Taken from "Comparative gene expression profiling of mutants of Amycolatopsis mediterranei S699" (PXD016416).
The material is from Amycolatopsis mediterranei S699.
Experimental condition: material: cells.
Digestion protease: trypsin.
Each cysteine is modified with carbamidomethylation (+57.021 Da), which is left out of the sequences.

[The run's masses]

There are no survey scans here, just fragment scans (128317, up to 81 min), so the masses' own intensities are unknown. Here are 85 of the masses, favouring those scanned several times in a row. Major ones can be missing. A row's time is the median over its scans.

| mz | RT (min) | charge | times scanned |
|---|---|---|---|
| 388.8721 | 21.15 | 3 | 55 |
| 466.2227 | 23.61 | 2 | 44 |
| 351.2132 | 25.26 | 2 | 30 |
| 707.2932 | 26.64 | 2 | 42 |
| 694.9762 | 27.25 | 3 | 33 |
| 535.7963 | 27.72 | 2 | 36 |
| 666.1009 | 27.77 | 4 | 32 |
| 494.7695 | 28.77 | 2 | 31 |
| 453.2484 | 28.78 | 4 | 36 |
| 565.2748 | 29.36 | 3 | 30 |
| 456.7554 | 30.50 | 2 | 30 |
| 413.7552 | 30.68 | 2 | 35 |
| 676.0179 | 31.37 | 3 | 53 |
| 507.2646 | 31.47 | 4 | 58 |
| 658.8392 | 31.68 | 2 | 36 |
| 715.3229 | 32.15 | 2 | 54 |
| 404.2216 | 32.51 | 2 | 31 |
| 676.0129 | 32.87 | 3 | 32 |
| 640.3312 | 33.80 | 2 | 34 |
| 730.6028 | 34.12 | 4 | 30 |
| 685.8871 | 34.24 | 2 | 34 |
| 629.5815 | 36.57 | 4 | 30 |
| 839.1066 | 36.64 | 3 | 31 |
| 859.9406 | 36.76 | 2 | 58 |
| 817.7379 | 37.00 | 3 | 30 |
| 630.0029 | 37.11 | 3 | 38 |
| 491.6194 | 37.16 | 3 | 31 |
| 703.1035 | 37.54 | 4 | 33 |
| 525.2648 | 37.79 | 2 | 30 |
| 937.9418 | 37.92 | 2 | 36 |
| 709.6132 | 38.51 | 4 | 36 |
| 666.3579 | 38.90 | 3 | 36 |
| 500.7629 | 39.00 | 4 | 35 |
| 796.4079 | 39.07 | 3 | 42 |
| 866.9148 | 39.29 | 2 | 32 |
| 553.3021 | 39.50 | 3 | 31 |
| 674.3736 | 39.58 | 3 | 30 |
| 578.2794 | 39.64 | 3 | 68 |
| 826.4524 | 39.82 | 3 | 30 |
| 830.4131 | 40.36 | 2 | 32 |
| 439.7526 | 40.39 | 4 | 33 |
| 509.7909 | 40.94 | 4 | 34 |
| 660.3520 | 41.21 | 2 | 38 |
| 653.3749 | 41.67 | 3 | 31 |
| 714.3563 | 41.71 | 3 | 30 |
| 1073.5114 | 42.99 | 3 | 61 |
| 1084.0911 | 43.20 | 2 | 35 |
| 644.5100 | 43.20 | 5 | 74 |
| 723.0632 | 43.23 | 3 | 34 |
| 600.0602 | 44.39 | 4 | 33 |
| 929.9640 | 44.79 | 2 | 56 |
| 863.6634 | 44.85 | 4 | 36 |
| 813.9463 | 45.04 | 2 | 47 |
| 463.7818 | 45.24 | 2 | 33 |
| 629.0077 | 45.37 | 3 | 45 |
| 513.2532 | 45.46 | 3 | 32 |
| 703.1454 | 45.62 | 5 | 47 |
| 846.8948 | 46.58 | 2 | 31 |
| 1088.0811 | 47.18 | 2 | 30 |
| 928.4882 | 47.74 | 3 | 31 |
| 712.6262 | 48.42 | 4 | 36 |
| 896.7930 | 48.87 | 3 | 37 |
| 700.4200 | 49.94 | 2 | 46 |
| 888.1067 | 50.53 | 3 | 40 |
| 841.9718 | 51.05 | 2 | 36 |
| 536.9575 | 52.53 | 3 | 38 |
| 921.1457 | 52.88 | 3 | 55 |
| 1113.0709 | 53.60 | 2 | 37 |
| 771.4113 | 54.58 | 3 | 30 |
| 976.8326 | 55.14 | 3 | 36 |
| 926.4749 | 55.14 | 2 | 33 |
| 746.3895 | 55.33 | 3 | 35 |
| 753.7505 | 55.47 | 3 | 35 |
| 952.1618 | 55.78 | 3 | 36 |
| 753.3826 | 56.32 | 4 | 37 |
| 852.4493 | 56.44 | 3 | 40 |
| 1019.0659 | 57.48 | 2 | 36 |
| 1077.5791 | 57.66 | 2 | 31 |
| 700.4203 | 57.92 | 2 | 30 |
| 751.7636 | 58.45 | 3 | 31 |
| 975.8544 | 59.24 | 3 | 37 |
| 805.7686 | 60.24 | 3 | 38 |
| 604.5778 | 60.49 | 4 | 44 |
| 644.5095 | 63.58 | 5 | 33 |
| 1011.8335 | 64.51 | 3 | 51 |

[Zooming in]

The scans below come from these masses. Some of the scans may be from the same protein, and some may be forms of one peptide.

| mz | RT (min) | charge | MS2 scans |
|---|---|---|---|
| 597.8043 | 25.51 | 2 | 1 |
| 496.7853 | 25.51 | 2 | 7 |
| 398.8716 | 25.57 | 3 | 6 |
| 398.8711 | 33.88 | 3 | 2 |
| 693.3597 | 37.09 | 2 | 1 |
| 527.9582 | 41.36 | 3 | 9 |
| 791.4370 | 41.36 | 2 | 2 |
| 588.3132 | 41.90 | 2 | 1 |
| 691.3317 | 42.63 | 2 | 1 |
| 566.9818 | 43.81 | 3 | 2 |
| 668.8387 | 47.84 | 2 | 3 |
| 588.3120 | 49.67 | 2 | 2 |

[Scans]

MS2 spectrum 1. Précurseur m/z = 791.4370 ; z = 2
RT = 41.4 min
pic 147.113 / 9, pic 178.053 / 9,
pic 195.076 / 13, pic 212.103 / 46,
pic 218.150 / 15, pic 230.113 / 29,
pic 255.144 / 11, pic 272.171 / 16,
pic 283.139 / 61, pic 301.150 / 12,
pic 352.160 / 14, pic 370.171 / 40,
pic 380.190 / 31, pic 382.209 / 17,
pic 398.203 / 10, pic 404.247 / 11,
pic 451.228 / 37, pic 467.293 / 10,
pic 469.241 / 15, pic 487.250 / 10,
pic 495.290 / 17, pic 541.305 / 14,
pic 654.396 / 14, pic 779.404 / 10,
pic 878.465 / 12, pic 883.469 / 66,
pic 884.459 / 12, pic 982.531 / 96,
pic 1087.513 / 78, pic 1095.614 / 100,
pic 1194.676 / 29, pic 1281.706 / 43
Proposed peptide: AGTASVLVNDLHSVAK (high)
Protein: Terpene synthase (RAM_16480, A0A9R0U8G6)
Marked peaks: 147.113 (y1), 212.103 (b3-H2O), 218.150 (y2), 230.113 (b3), 283.139 (b4-H2O), 301.150 (b4), 370.171 (b5-H2O), 404.247 (y4), 469.241 (b6-H2O), 487.250 (b6), 541.305 (y5), 654.396 (y6), 883.469 (y8), 982.531 (y9), 1095.614 (y10), 1194.676 (y11), 1281.706 (y12)

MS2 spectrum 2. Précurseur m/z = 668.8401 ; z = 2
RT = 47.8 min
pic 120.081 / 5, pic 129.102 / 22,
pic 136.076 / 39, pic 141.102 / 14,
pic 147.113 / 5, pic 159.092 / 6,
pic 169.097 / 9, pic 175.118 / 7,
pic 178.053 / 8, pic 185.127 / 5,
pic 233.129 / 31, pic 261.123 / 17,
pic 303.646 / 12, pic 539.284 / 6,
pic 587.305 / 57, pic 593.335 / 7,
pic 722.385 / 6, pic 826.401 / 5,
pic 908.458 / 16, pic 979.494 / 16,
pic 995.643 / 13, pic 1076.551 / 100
Proposed peptide: YPPAWEYLAAR (high)
Protein: Terpene synthase (RAM_16480, A0A9R0U8G6)
Marked peaks: 136.076 (imm(Y)), 141.102 (internal-PA-CO), 159.092 (imm(W)), 169.097 (internal-PA), 175.118 (y1), 185.127 (internal-LA), 233.129 (a2), 261.123 (b2), 587.305 (y10 2+), 593.335 (y5), 722.385 (y6), 908.458 (y7), 979.494 (y8), 1076.551 (y9)

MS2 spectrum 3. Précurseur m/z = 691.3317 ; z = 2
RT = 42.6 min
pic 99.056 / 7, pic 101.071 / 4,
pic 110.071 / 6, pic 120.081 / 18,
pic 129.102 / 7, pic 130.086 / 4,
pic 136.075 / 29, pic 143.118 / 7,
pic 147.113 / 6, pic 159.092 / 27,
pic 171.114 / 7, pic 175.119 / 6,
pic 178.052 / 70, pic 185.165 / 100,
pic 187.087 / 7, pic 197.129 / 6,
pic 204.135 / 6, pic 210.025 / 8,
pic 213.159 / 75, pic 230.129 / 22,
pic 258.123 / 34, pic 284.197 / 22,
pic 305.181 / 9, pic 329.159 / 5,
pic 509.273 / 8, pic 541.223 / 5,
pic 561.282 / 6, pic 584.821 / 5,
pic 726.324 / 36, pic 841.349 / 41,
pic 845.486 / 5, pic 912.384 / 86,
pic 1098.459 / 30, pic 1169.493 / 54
Proposed peptide: LVAWADGCGFTGK (high)
Protein: Terpene synthase (RAM_16480, A0A9R0U8G6)
Marked peaks: 120.081 (imm(F)), 129.102 (y1-H2O), 130.086 (y1-NH3), 143.118 (internal-VA-CO), 147.113 (y1), 159.092 (imm(W)), 171.114 (internal-VA), 185.165 (a2), 204.135 (y2), 213.159 (b2), 230.129 (internal-AW-CO), 258.123 (internal-AW), 284.197 (b3), 305.181 (y3), 329.159 (internal-AWA), 509.273 (y5), 541.223 (y10-NH3 2+), 726.324 (y7), 841.349 (y8), 912.384 (y9), 1098.459 (y10), 1169.493 (y11)

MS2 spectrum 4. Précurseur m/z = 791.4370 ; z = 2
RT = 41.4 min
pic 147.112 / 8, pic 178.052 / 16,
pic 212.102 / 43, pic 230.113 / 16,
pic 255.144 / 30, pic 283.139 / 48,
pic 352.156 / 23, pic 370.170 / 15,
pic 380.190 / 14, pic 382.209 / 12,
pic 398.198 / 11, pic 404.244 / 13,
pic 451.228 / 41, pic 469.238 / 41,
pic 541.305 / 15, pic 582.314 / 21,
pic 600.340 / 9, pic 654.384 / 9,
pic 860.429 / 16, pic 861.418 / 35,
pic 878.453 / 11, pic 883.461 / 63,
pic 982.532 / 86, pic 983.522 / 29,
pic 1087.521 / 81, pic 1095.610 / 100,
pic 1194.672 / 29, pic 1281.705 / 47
The same precursor as scan 1 and at about the same time. Shared peaks include that scan's y4, y5, y6, y8, y9, y10, y11 and y12.
Proposed peptide: AGTASVLVNDLHSVAK (high)
Protein: Terpene synthase (RAM_16480, A0A9R0U8G6)
Marked peaks: 147.112 (y1), 212.102 (b3-H2O), 230.113 (b3), 283.139 (b4-H2O), 370.170 (b5-H2O), 404.244 (y4), 469.238 (b6-H2O), 541.305 (y5), 582.314 (b7-H2O), 600.340 (b7), 654.384 (y6), 883.461 (y8), 982.532 (y9), 1095.610 (y10), 1194.672 (y11), 1281.705 (y12)

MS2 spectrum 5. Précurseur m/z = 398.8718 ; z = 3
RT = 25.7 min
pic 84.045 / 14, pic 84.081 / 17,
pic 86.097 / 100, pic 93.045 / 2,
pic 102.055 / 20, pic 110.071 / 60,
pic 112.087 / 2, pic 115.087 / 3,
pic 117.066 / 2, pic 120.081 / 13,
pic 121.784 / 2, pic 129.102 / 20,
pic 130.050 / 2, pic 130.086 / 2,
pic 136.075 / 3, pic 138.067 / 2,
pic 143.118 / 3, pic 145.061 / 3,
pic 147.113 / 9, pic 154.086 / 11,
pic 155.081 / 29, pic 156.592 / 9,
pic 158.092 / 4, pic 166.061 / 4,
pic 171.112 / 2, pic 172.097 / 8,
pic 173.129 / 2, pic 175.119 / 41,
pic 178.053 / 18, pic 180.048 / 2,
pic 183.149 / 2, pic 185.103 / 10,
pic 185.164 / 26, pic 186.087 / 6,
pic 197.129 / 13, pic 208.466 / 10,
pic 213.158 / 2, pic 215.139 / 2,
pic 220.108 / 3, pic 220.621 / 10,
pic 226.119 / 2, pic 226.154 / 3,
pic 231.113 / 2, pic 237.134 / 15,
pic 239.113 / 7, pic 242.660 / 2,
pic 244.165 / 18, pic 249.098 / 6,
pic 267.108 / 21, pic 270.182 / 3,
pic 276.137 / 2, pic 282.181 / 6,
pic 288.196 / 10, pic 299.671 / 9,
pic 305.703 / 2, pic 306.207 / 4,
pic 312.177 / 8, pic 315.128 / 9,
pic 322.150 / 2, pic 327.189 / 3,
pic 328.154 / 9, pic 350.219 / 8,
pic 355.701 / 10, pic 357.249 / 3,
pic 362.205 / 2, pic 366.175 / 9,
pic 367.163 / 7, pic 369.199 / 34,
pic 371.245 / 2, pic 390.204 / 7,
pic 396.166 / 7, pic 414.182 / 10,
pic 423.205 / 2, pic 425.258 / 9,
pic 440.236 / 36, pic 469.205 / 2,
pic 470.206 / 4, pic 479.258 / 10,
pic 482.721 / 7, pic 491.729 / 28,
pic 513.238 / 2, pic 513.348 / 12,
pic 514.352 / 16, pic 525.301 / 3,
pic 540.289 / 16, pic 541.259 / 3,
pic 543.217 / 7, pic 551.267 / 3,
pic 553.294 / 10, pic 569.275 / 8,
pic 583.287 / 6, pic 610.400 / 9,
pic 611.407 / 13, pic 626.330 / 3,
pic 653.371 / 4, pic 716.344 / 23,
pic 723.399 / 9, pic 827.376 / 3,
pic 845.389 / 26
Proposed peptide: IVHEFEAGHR (high)
Protein: Terpene synthase (RAM_16480, A0A9R0U8G6)
Marked peaks: 84.045 (imm(E-H2O)), 86.097 (imm(L/I)), 102.055 (imm(E)), 110.071 (imm(H)), 112.087 (imm(R-NH3)), 120.081 (imm(F)), 156.592 (y2 2+), 158.092 (y1-NH3), 175.119 (y1), 185.103 (y3 2+), 185.164 (a2), 213.158 (b2), 220.621 (y4 2+), 237.134 (internal-VH), 239.113 (internal-HE-CO), 249.098 (internal-HE-H2O), 267.108 (internal-HE), 276.137 (y5-H2O 2+), 312.177 (y2), 328.154 (y8 3+), 350.219 (b3), 366.175 (internal-VHE), 369.199 (y3), 440.236 (y4), 479.258 (b4), 482.721 (y8-H2O 2+), 491.729 (y8 2+), 541.259 (y9 2+), 543.217 (internal-HEFE), 551.267 (y5-H2O), 569.275 (y5), 626.330 (b5), 716.344 (y6), 827.376 (y7-H2O), 845.389 (y7)

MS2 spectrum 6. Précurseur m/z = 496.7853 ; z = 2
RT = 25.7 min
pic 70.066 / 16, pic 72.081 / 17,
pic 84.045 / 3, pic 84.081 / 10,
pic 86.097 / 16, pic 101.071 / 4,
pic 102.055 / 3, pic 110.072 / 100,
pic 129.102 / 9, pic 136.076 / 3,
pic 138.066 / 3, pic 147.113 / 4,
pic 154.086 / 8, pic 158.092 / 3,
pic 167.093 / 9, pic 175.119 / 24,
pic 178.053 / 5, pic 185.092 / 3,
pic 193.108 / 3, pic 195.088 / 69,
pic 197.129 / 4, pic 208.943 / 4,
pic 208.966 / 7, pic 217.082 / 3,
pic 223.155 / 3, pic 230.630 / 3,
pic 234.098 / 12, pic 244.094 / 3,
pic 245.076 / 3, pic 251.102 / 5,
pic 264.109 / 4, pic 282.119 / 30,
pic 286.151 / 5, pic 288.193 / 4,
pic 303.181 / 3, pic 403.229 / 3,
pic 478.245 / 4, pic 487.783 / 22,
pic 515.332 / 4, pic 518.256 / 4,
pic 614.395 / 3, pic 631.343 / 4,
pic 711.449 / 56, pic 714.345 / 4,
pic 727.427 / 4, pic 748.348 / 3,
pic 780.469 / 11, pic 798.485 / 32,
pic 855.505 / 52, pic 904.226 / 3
Proposed peptide: HGSPVLVQR (high)
Protein: Terpene synthase (RAM_16480, A0A9R0U8G6)
Marked peaks: 70.066 (imm(P)), 72.081 (imm(V)), 84.045 (imm(Q-NH3)), 86.097 (imm(L/I)), 101.071 (imm(Q)), 110.072 (imm(H)), 158.092 (y1-NH3), 167.093 (a2), 175.119 (y1), 185.092 (internal-SP), 195.088 (b2), 197.129 (internal-PV), 264.109 (b3-H2O), 282.119 (b3), 286.151 (y2-NH3), 303.181 (y2), 478.245 (b5), 487.783 (p-H2O 2+), 515.332 (y4), 614.395 (y5), 711.449 (y6), 780.469 (y7-H2O), 798.485 (y7), 855.505 (y8)

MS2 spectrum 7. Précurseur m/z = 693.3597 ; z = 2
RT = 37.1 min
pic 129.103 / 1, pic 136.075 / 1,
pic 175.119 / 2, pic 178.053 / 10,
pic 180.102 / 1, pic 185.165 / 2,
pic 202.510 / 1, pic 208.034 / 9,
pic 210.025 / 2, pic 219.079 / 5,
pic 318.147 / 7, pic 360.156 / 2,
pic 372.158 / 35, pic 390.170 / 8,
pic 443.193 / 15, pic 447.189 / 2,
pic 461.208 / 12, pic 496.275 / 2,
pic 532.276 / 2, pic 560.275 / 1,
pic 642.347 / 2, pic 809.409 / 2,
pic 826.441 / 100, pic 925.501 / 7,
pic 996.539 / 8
Proposed peptide: ELM[Oxidation]AVPSPELQR (fairly high)
Protein: Terpene synthase (RAM_16480, A0A9R0U8G6)
Marked peaks: 175.119 (y1), 219.079 (internal-M[Oxidation]A), 318.147 (internal-M[Oxidation]AV), 372.158 (b3-H2O), 390.170 (b3), 443.193 (b4-H2O), 461.208 (b4), 496.275 (b5-CH4SO), 532.276 (a5), 560.275 (b5), 642.347 (y5), 809.409 (y7-NH3), 826.441 (y7), 925.501 (y8), 996.539 (y9)

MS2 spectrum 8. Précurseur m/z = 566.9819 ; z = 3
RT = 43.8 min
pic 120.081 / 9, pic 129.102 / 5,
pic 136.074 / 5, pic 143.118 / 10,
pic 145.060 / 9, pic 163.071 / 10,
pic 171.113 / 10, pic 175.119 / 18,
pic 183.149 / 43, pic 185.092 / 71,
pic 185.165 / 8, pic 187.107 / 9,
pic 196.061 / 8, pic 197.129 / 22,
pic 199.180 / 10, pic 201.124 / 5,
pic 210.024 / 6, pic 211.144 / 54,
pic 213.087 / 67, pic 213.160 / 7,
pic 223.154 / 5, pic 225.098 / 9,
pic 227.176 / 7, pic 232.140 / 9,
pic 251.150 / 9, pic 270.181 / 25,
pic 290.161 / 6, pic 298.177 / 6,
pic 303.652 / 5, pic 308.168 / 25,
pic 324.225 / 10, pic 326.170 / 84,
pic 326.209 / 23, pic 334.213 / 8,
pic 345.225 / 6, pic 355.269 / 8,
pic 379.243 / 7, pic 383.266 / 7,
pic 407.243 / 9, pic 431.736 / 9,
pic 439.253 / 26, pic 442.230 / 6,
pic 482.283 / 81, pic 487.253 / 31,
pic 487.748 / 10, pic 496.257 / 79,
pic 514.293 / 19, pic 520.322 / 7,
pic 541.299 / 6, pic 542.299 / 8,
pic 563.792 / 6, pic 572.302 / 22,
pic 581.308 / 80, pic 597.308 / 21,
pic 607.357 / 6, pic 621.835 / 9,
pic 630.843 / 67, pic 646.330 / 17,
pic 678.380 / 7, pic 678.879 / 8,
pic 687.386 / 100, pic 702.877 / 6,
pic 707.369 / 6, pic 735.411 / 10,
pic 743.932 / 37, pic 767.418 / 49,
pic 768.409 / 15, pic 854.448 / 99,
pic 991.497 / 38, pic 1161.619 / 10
Proposed peptide: DPILVGLHSGIDHLGR (high)
Protein: Terpene synthase (RAM_16480, A0A9R0U8G6)
Marked peaks: 143.118 (internal-GL-CO), 145.060 (internal-SG), 171.113 (internal-GL), 175.119 (y1), 183.149 (internal-PI-CO), 185.092 (a2), 185.165 (internal-LV-CO), 199.180 (internal-IL-CO), 211.144 (internal-PI), 213.087 (b2), 213.160 (internal-LV), 223.154 (internal-LH-CO), 225.098 (internal-HS), 227.176 (internal-IL), 232.140 (y2), 251.150 (internal-LH), 270.181 (internal-LVG), 298.177 (a3), 324.225 (internal-PIL), 326.170 (b3), 345.225 (y3), 383.266 (internal-ILVG), 407.243 (internal-VGLH), 439.253 (b4), 482.283 (y4), 487.253 (y9-H2O 2+), 487.748 (y9-NH3 2+), 496.257 (y9 2+), 572.302 (y11-H2O 2+), 581.308 (y11 2+), 597.308 (y5), 621.835 (y12-H2O 2+), 630.843 (y12 2+), 678.380 (y13-H2O 2+), 678.879 (y13-H2O 2+ M+1), 687.386 (y13 2+), 735.411 (y14-NH3 2+), 743.932 (y14 2+), 767.418 (y7), 854.448 (y8), 991.497 (y9), 1161.619 (y11)

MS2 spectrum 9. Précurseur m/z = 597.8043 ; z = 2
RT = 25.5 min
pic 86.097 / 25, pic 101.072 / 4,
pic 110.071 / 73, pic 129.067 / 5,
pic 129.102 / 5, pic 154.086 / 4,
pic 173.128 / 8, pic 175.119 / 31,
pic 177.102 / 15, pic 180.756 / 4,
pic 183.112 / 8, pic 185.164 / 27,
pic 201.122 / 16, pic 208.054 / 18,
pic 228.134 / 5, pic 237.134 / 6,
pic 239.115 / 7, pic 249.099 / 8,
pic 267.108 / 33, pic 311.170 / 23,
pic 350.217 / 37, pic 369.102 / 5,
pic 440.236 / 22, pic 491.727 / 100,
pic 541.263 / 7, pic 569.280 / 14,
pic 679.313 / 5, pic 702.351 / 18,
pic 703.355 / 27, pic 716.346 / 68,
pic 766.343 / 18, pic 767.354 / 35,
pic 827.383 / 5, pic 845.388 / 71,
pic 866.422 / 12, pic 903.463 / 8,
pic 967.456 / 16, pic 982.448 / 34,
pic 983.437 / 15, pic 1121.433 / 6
Same neutral mass as scan 5, at another charge and at about the same time. Shared peaks include scan 5's b3, y1, y4, y5, y6, y7, y8 2+ and y9 2+.
Proposed peptide: IVHEFEAGHR (high)
Protein: Terpene synthase (RAM_16480, A0A9R0U8G6)
Marked peaks: 86.097 (imm(L/I)), 101.072 (internal-AG-CO), 110.071 (imm(H)), 129.067 (internal-AG), 175.119 (y1), 185.164 (a2), 237.134 (internal-VH), 239.115 (internal-HE-CO), 249.099 (internal-HE-H2O), 267.108 (internal-HE), 350.217 (b3), 440.236 (y4), 491.727 (y8 2+), 541.263 (y9 2+), 569.280 (y5), 716.346 (y6), 827.383 (y7-H2O), 845.388 (y7), 982.448 (y8)

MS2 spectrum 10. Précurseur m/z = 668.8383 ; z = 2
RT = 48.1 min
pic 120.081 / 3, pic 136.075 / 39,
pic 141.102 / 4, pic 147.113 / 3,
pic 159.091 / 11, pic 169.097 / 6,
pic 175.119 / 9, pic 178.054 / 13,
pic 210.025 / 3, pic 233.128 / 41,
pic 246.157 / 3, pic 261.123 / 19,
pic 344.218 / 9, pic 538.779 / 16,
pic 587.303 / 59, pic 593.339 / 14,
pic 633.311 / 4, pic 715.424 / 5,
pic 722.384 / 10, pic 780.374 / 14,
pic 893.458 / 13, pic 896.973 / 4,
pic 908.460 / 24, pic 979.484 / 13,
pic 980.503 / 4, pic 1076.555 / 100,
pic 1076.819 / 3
The same precursor as scan 2 and at about the same time. The peaks in common include scan 2's b2, y1, y5, y6, y7, y9 and y10 2+.
Proposed peptide: YPPAWEYLAAR (high)
Protein: Terpene synthase (RAM_16480, A0A9R0U8G6)
Marked peaks: 136.075 (imm(Y)), 141.102 (internal-PA-CO), 159.091 (imm(W)), 169.097 (internal-PA), 175.119 (y1), 233.128 (a2), 246.157 (y2), 261.123 (b2), 538.779 (y9 2+), 587.303 (y10 2+), 593.339 (y5), 722.384 (y6), 908.460 (y7), 1076.555 (y9)

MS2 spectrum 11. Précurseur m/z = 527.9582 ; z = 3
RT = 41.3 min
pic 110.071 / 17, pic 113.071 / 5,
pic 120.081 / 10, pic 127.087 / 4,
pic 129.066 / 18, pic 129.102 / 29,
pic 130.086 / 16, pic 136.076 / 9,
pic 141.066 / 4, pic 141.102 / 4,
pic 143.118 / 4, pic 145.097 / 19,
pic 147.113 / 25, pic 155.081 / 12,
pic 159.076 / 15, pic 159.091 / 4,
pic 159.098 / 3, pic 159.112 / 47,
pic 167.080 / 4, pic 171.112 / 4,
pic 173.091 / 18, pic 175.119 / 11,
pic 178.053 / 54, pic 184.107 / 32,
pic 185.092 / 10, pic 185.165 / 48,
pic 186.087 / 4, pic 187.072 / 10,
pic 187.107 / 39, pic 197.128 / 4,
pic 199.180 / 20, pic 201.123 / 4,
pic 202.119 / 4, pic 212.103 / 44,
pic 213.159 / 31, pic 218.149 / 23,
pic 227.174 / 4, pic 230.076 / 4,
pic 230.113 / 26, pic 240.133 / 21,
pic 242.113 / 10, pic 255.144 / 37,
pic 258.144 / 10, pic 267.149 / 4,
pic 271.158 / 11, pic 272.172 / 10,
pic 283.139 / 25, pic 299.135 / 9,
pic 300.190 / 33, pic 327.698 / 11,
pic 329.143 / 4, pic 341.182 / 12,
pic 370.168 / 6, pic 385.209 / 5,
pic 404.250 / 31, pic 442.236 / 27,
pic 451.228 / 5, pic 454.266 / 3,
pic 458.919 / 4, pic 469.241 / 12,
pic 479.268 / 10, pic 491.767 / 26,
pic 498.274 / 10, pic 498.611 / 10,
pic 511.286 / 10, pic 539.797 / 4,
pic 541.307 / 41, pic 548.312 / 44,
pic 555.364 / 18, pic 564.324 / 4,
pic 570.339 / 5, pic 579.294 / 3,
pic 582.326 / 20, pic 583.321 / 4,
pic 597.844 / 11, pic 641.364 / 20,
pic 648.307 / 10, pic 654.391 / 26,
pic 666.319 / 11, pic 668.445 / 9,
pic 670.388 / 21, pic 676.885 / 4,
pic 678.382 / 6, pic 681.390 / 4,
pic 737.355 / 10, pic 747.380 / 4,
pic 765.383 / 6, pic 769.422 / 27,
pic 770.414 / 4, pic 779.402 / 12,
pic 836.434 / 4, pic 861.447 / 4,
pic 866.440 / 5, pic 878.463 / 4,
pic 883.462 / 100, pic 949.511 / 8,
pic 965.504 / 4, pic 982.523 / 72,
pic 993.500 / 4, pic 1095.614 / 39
The same neutral mass as scan 1, at another charge and at about the same time. The peaks in common include scan 1's y1, y2, y4, y5, y6, y8, y9 and y10.
Proposed peptide: AGTASVLVNDLHSVAK (high)
Protein: Terpene synthase (RAM_16480, A0A9R0U8G6)
Marked peaks: 110.071 (imm(H)), 129.066 (b2), 129.102 (y1-H2O), 130.086 (y1-NH3), 141.066 (internal-GT-H2O), 143.118 (internal-VA-CO), 145.097 (internal-TA-CO), 147.113 (y1), 155.081 (internal-TA-H2O), 159.076 (internal-GT), 159.112 (y3 2+), 171.112 (internal-VA), 173.091 (internal-TA), 185.165 (internal-VL-CO), 187.107 (internal-SV), 201.123 (y2-NH3), 202.119 (a3), 212.103 (b3-H2O), 213.159 (internal-VL), 218.149 (y2), 230.076 (internal-ND), 230.113 (b3), 240.133 (internal-ASV-H2O), 258.144 (internal-ASV), 271.158 (y5 2+), 283.139 (b4-H2O), 300.190 (y3-NH3), 327.698 (y6 2+), 329.143 (internal-VND), 370.168 (b5-H2O), 385.209 (y7 2+), 404.250 (y4), 442.236 (y8 2+), 469.241 (b6-H2O), 491.767 (y9 2+), 539.797 (y10-NH3 2+), 541.307 (y5), 548.312 (y10 2+), 582.326 (b7-H2O), 597.844 (y11 2+), 641.364 (y12 2+), 654.391 (y6), 676.885 (y13 2+), 681.390 (b8-H2O), 769.422 (y7), 866.440 (y8-NH3), 883.462 (y8), 965.504 (y9-NH3), 982.523 (y9), 1095.614 (y10)

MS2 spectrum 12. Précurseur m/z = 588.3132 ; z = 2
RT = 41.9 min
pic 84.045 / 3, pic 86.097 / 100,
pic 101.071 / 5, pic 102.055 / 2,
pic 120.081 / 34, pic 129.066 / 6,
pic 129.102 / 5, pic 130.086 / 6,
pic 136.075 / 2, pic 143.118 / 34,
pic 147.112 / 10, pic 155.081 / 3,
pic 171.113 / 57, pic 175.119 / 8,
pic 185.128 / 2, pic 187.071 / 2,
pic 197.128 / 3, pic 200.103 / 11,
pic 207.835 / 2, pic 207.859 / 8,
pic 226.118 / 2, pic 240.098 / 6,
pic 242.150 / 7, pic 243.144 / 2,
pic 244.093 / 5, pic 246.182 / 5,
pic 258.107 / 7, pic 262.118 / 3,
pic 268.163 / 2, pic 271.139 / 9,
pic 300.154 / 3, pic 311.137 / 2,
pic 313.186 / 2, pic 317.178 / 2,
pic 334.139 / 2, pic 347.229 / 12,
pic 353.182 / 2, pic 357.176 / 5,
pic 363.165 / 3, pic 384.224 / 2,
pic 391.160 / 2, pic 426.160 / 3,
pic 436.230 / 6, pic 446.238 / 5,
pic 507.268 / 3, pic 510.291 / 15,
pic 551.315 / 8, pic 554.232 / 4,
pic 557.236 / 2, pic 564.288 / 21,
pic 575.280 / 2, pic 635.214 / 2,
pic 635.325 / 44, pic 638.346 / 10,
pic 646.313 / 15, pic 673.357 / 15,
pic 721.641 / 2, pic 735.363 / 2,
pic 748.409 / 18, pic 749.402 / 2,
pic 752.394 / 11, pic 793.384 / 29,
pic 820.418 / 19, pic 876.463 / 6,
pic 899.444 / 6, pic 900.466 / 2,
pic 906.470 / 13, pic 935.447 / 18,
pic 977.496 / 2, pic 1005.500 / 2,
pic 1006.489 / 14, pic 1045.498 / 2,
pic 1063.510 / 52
Proposed peptide: GLEQIAGAGFGR (high)
Protein: Terpene synthase (RAM_16480, A0A9R0U8G6)
Marked peaks: 84.045 (imm(E-H2O)), 86.097 (imm(L/I)), 101.071 (imm(Q)), 102.055 (imm(E)), 120.081 (imm(F)), 129.066 (internal-AG), 143.118 (a2), 171.113 (b2), 175.119 (y1), 185.128 (internal-IA), 200.103 (internal-AGA), 240.098 (internal-EQ-H2O), 258.107 (internal-EQ), 262.118 (internal-GFG), 300.154 (b3), 313.186 (internal-QIA), 436.230 (y4), 507.268 (y5), 564.288 (y6), 635.325 (y7), 748.409 (y8), 876.463 (y9), 1005.500 (y10)
Likely also present: LGADFYYTVK, charge 2, m/z 588.80; its peaks: 147.112 (y1), 242.150 (b3), 246.182 (y2), 347.229 (y3), 357.176 (b4), 510.291 (y4), 673.357 (y5), 820.418 (y6), 935.447 (y7), 1006.489 (y8), 1063.510 (y9)

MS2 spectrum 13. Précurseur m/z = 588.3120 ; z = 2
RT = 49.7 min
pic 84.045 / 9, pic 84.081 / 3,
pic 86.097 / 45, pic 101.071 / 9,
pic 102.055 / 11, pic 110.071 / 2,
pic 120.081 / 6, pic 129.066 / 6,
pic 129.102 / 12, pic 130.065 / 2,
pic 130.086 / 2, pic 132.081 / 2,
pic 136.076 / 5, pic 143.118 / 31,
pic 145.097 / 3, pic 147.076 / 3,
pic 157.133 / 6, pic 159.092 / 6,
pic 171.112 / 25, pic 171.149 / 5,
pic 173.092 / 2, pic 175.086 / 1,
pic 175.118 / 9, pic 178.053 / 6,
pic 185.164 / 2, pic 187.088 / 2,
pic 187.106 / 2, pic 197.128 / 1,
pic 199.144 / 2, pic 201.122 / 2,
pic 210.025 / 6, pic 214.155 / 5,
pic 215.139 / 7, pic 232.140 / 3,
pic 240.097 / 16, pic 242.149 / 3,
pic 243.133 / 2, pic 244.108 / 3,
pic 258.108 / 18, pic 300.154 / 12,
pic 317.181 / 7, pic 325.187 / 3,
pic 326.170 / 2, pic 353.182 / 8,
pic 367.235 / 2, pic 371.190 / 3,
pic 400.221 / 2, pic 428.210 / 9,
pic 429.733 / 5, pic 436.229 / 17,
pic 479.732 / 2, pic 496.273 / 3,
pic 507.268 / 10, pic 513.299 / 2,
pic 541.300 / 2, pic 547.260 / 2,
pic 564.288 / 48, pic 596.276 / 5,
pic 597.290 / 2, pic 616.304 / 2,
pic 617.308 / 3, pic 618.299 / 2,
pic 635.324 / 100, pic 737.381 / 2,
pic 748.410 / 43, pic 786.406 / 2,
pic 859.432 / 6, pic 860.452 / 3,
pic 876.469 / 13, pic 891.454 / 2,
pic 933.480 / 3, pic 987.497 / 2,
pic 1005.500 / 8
The same precursor as scan 12, but 8 min later. Shared peaks include that scan's y1, y4, y5, y6, y7, y8, y9 and y10.
Proposed peptide: GLEQIAGAGFGR (high)
Protein: Terpene synthase (RAM_16480, A0A9R0U8G6)
Marked peaks: 84.045 (imm(E-H2O)), 86.097 (imm(L/I)), 101.071 (imm(Q)), 102.055 (imm(E)), 120.081 (imm(F)), 129.066 (internal-AG), 143.118 (a2), 171.112 (b2), 175.118 (y1), 214.155 (internal-QI-CO), 215.139 (internal-LE-CO), 232.140 (y2), 240.097 (internal-EQ-H2O), 242.149 (internal-QI), 243.133 (internal-LE), 258.108 (internal-EQ), 300.154 (b3), 353.182 (internal-LEQ-H2O), 371.190 (internal-LEQ), 400.221 (a4), 428.210 (b4), 436.229 (y4), 507.268 (y5), 513.299 (a5), 541.300 (b5), 547.260 (y6-NH3), 564.288 (y6), 618.299 (y7-NH3), 635.324 (y7), 748.410 (y8), 859.432 (y9-NH3), 876.469 (y9), 987.497 (y10-H2O), 1005.500 (y10)

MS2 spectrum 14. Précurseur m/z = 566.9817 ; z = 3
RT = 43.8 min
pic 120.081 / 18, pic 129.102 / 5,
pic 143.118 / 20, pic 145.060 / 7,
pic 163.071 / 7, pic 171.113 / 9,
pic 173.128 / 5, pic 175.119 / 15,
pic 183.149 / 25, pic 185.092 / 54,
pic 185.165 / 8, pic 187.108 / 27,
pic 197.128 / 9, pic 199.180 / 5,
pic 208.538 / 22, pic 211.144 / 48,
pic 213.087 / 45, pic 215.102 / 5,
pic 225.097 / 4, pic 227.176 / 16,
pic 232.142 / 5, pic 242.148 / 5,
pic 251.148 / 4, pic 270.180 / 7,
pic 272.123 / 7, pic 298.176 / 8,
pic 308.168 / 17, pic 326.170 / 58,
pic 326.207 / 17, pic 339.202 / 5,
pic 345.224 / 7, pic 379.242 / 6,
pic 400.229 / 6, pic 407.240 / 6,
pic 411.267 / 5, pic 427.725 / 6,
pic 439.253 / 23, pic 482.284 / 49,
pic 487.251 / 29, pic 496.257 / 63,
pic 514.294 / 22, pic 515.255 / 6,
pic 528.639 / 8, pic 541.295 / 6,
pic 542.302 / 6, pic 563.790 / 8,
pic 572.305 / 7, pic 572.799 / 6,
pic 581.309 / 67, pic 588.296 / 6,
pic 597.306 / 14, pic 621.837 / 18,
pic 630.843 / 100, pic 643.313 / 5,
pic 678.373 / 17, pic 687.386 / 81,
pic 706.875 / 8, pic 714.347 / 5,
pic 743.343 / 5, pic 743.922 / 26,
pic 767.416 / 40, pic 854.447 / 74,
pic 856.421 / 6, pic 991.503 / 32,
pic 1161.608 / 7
Same precursor as scan 8 and at about the same time. Shared peaks include that scan's y8, y9, y9 2+, y11, y11 2+, y12 2+, y13 2+ and y14 2+.
Proposed peptide: DPILVGLHSGIDHLGR (high)
Protein: Terpene synthase (RAM_16480, A0A9R0U8G6)
Marked peaks: 143.118 (internal-GL-CO), 145.060 (internal-SG), 171.113 (internal-GL), 175.119 (y1), 183.149 (internal-PI-CO), 185.092 (a2), 199.180 (internal-IL-CO), 211.144 (internal-PI), 213.087 (b2), 225.097 (internal-HS), 227.176 (internal-IL), 232.142 (y2), 251.148 (internal-LH), 270.180 (internal-LVG), 298.176 (a3), 326.170 (b3), 345.224 (y3), 407.240 (internal-VGLH), 427.725 (y8 2+), 439.253 (b4), 482.284 (y4), 487.251 (y9-H2O 2+), 496.257 (y9 2+), 528.639 (y15 3+), 572.305 (y11-H2O 2+), 572.799 (y11-NH3 2+), 581.309 (y11 2+), 597.306 (y5), 621.837 (y12-H2O 2+), 630.843 (y12 2+), 678.373 (y13-H2O 2+), 687.386 (y13 2+), 743.922 (y14 2+), 767.416 (y7), 854.447 (y8), 991.503 (y9), 1161.608 (y11)

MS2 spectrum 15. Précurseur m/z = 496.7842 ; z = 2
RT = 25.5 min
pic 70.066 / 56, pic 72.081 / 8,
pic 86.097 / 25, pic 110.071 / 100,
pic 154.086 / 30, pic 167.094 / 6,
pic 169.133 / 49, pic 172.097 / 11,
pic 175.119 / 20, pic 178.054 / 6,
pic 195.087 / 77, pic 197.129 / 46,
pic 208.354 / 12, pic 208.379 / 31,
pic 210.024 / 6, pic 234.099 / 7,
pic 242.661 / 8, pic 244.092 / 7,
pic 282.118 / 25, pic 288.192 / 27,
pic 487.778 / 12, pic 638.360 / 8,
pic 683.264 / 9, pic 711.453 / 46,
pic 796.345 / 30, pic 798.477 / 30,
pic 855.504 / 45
The same precursor as scan 6 and at about the same time. Shared peaks include scan 6's b2, b3, y1, y6, y7 and y8.
Proposed peptide: HGSPVLVQR (high)
Protein: Terpene synthase (RAM_16480, A0A9R0U8G6)
Marked peaks: 70.066 (imm(P)), 72.081 (imm(V)), 86.097 (imm(L/I)), 110.071 (imm(H)), 167.094 (a2), 169.133 (internal-PV-CO), 175.119 (y1), 195.087 (b2), 197.129 (internal-PV), 282.118 (b3), 487.778 (p-H2O 2+), 711.453 (y6), 798.477 (y7), 855.504 (y8)

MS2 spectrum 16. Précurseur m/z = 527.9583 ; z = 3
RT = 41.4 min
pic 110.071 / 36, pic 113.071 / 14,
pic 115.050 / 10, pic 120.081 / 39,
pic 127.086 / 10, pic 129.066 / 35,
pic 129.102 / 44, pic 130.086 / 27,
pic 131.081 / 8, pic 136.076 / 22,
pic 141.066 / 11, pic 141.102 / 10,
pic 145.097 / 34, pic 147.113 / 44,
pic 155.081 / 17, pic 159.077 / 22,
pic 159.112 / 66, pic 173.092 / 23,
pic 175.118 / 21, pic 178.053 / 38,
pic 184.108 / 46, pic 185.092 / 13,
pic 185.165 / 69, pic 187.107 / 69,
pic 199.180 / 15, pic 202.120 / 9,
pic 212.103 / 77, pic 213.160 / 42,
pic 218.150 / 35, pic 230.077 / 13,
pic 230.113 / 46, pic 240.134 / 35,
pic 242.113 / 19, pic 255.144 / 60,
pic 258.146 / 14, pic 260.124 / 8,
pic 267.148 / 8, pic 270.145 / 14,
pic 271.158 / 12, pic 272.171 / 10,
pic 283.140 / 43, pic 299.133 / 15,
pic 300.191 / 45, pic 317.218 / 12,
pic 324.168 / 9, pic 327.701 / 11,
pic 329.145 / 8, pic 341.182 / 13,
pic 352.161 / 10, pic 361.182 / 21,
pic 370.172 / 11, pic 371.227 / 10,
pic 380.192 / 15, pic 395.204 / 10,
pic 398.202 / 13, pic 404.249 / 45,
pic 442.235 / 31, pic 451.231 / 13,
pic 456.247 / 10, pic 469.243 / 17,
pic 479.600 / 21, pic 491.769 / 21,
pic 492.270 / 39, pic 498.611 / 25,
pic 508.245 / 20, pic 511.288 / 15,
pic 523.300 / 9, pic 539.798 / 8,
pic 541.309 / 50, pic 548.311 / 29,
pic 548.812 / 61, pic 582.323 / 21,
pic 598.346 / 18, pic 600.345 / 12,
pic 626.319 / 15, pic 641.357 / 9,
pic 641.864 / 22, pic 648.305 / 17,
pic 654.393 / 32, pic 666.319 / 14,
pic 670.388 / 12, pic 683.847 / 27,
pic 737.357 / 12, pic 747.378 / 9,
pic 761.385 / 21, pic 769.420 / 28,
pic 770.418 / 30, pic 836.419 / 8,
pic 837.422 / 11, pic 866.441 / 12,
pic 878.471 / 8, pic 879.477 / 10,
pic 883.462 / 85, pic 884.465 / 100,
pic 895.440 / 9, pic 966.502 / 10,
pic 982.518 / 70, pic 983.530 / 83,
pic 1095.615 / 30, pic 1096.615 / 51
Same precursor as scan 11 and at about the same time. Shared peaks include that scan's y6 2+, y7, y8, y8 2+, y9 2+, y10, y10 2+ and y12 2+.
Proposed peptide: AGTASVLVNDLHSVAK (high)
Protein: Terpene synthase (RAM_16480, A0A9R0U8G6)
Marked peaks: 110.071 (imm(H)), 129.066 (b2), 129.102 (y1-H2O), 130.086 (y1-NH3), 147.113 (y1), 159.112 (y3 2+), 202.120 (a3), 212.103 (b3-H2O), 218.150 (y2), 230.113 (b3), 240.134 (internal-ASV-H2O), 242.113 (internal-TAS-H2O), 258.146 (internal-ASV), 260.124 (internal-TAS), 271.158 (y5 2+), 283.140 (b4-H2O), 300.191 (y3-NH3), 317.218 (y3), 324.168 (internal-HSV), 327.701 (y6 2+), 329.145 (internal-VND), 370.172 (b5-H2O), 371.227 (internal-ASVL), 395.204 (internal-HSVA), 404.249 (y4), 442.235 (y8 2+), 469.243 (b6-H2O), 491.769 (y9 2+), 523.300 (y5-H2O), 539.798 (y10-NH3 2+), 541.309 (y5), 548.311 (y10 2+), 582.323 (b7-H2O), 641.357 (y12 2+), 654.393 (y6), 769.420 (y7), 866.441 (y8-NH3), 883.462 (y8), 1095.615 (y10)

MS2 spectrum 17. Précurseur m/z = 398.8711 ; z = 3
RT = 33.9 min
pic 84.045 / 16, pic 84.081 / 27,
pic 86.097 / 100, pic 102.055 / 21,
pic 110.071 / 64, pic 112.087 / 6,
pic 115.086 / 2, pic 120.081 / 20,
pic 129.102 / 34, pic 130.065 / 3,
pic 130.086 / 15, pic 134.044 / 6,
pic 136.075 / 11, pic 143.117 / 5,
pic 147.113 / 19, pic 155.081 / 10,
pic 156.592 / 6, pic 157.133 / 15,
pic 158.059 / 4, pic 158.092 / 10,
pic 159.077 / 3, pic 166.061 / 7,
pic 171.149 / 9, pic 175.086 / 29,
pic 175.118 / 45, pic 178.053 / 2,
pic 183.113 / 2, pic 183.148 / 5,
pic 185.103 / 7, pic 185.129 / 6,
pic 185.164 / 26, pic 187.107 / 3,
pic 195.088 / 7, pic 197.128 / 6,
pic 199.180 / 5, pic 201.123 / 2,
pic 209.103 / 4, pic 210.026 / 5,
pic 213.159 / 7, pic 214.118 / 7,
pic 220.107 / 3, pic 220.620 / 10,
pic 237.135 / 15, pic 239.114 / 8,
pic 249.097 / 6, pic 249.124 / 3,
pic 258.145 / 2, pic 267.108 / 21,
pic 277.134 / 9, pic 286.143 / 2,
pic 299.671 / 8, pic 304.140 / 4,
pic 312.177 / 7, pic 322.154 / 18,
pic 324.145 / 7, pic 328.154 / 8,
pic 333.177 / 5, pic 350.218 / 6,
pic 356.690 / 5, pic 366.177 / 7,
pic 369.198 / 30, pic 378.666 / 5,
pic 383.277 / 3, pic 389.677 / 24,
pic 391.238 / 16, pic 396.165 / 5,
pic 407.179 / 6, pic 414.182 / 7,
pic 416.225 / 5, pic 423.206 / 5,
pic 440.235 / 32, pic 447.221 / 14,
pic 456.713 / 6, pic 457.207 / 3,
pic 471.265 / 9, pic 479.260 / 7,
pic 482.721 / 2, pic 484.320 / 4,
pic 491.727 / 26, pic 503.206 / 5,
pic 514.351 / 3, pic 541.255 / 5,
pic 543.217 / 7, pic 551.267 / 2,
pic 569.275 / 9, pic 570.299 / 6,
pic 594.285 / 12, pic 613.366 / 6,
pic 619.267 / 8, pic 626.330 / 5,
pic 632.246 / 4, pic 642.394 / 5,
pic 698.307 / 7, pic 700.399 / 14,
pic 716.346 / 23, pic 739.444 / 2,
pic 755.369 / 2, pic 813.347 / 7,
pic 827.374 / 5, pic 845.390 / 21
The same precursor as scan 5, but 8 min later. Recurring here: that scan's y4, y4 2+, y5, y6, y7, y8 2+, y8 3+ and y9 2+.
Proposed peptide: IVHEFEAGHR (high)
Protein: Terpene synthase (RAM_16480, A0A9R0U8G6)
Marked peaks: 84.045 (imm(E-H2O)), 86.097 (imm(L/I)), 102.055 (imm(E)), 110.071 (imm(H)), 112.087 (imm(R-NH3)), 120.081 (imm(F)), 156.592 (y2 2+), 158.092 (y1-NH3), 175.118 (y1), 185.103 (y3 2+), 185.164 (a2), 195.088 (internal-GH), 213.159 (b2), 220.620 (y4 2+), 237.135 (internal-VH), 239.114 (internal-HE-CO), 249.097 (internal-HE-H2O), 267.108 (internal-HE), 312.177 (y2), 328.154 (y8 3+), 350.218 (b3), 366.177 (internal-VHE), 369.198 (y3), 440.235 (y4), 479.260 (b4), 482.721 (y8-H2O 2+), 491.727 (y8 2+), 541.255 (y9 2+), 543.217 (internal-HEFE), 551.267 (y5-H2O), 569.275 (y5), 626.330 (b5), 716.346 (y6), 755.369 (b6), 827.374 (y7-H2O), 845.390 (y7)

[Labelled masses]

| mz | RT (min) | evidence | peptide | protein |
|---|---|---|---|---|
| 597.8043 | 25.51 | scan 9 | IVHEFEAGHR | Terpene synthase (A0A9R0U8G6) |
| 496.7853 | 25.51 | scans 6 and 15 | HGSPVLVQR | Terpene synthase (A0A9R0U8G6) |
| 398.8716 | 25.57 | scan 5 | IVHEFEAGHR | Terpene synthase (A0A9R0U8G6) |
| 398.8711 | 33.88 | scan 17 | IVHEFEAGHR | Terpene synthase (A0A9R0U8G6) |
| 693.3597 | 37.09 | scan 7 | ELM[Oxidation]AVPSPELQR | Terpene synthase (A0A9R0U8G6) |
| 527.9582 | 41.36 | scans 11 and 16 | AGTASVLVNDLHSVAK | Terpene synthase (A0A9R0U8G6) |
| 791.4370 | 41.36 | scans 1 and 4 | AGTASVLVNDLHSVAK | Terpene synthase (A0A9R0U8G6) |
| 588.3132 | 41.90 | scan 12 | GLEQIAGAGFGR | Terpene synthase (A0A9R0U8G6) |
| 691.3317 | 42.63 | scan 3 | LVAWADGCGFTGK | Terpene synthase (A0A9R0U8G6) |
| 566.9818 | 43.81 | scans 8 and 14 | DPILVGLHSGIDHLGR | Terpene synthase (A0A9R0U8G6) |
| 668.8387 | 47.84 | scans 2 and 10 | YPPAWEYLAAR | Terpene synthase (A0A9R0U8G6) |
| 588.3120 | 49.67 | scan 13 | GLEQIAGAGFGR | Terpene synthase (A0A9R0U8G6) |

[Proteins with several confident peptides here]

- Scans 1, 2, 3, 4, 5, 6, 7, 8, 9, 10, 11, 12, 13, 14, 15, 16 and 17: 8 peptides of Terpene synthase (RAM_16480, A0A9R0U8G6). These scans cover residues 82-106, 182-206, 230-240, 277-292 and 329-350 of its 373 residues.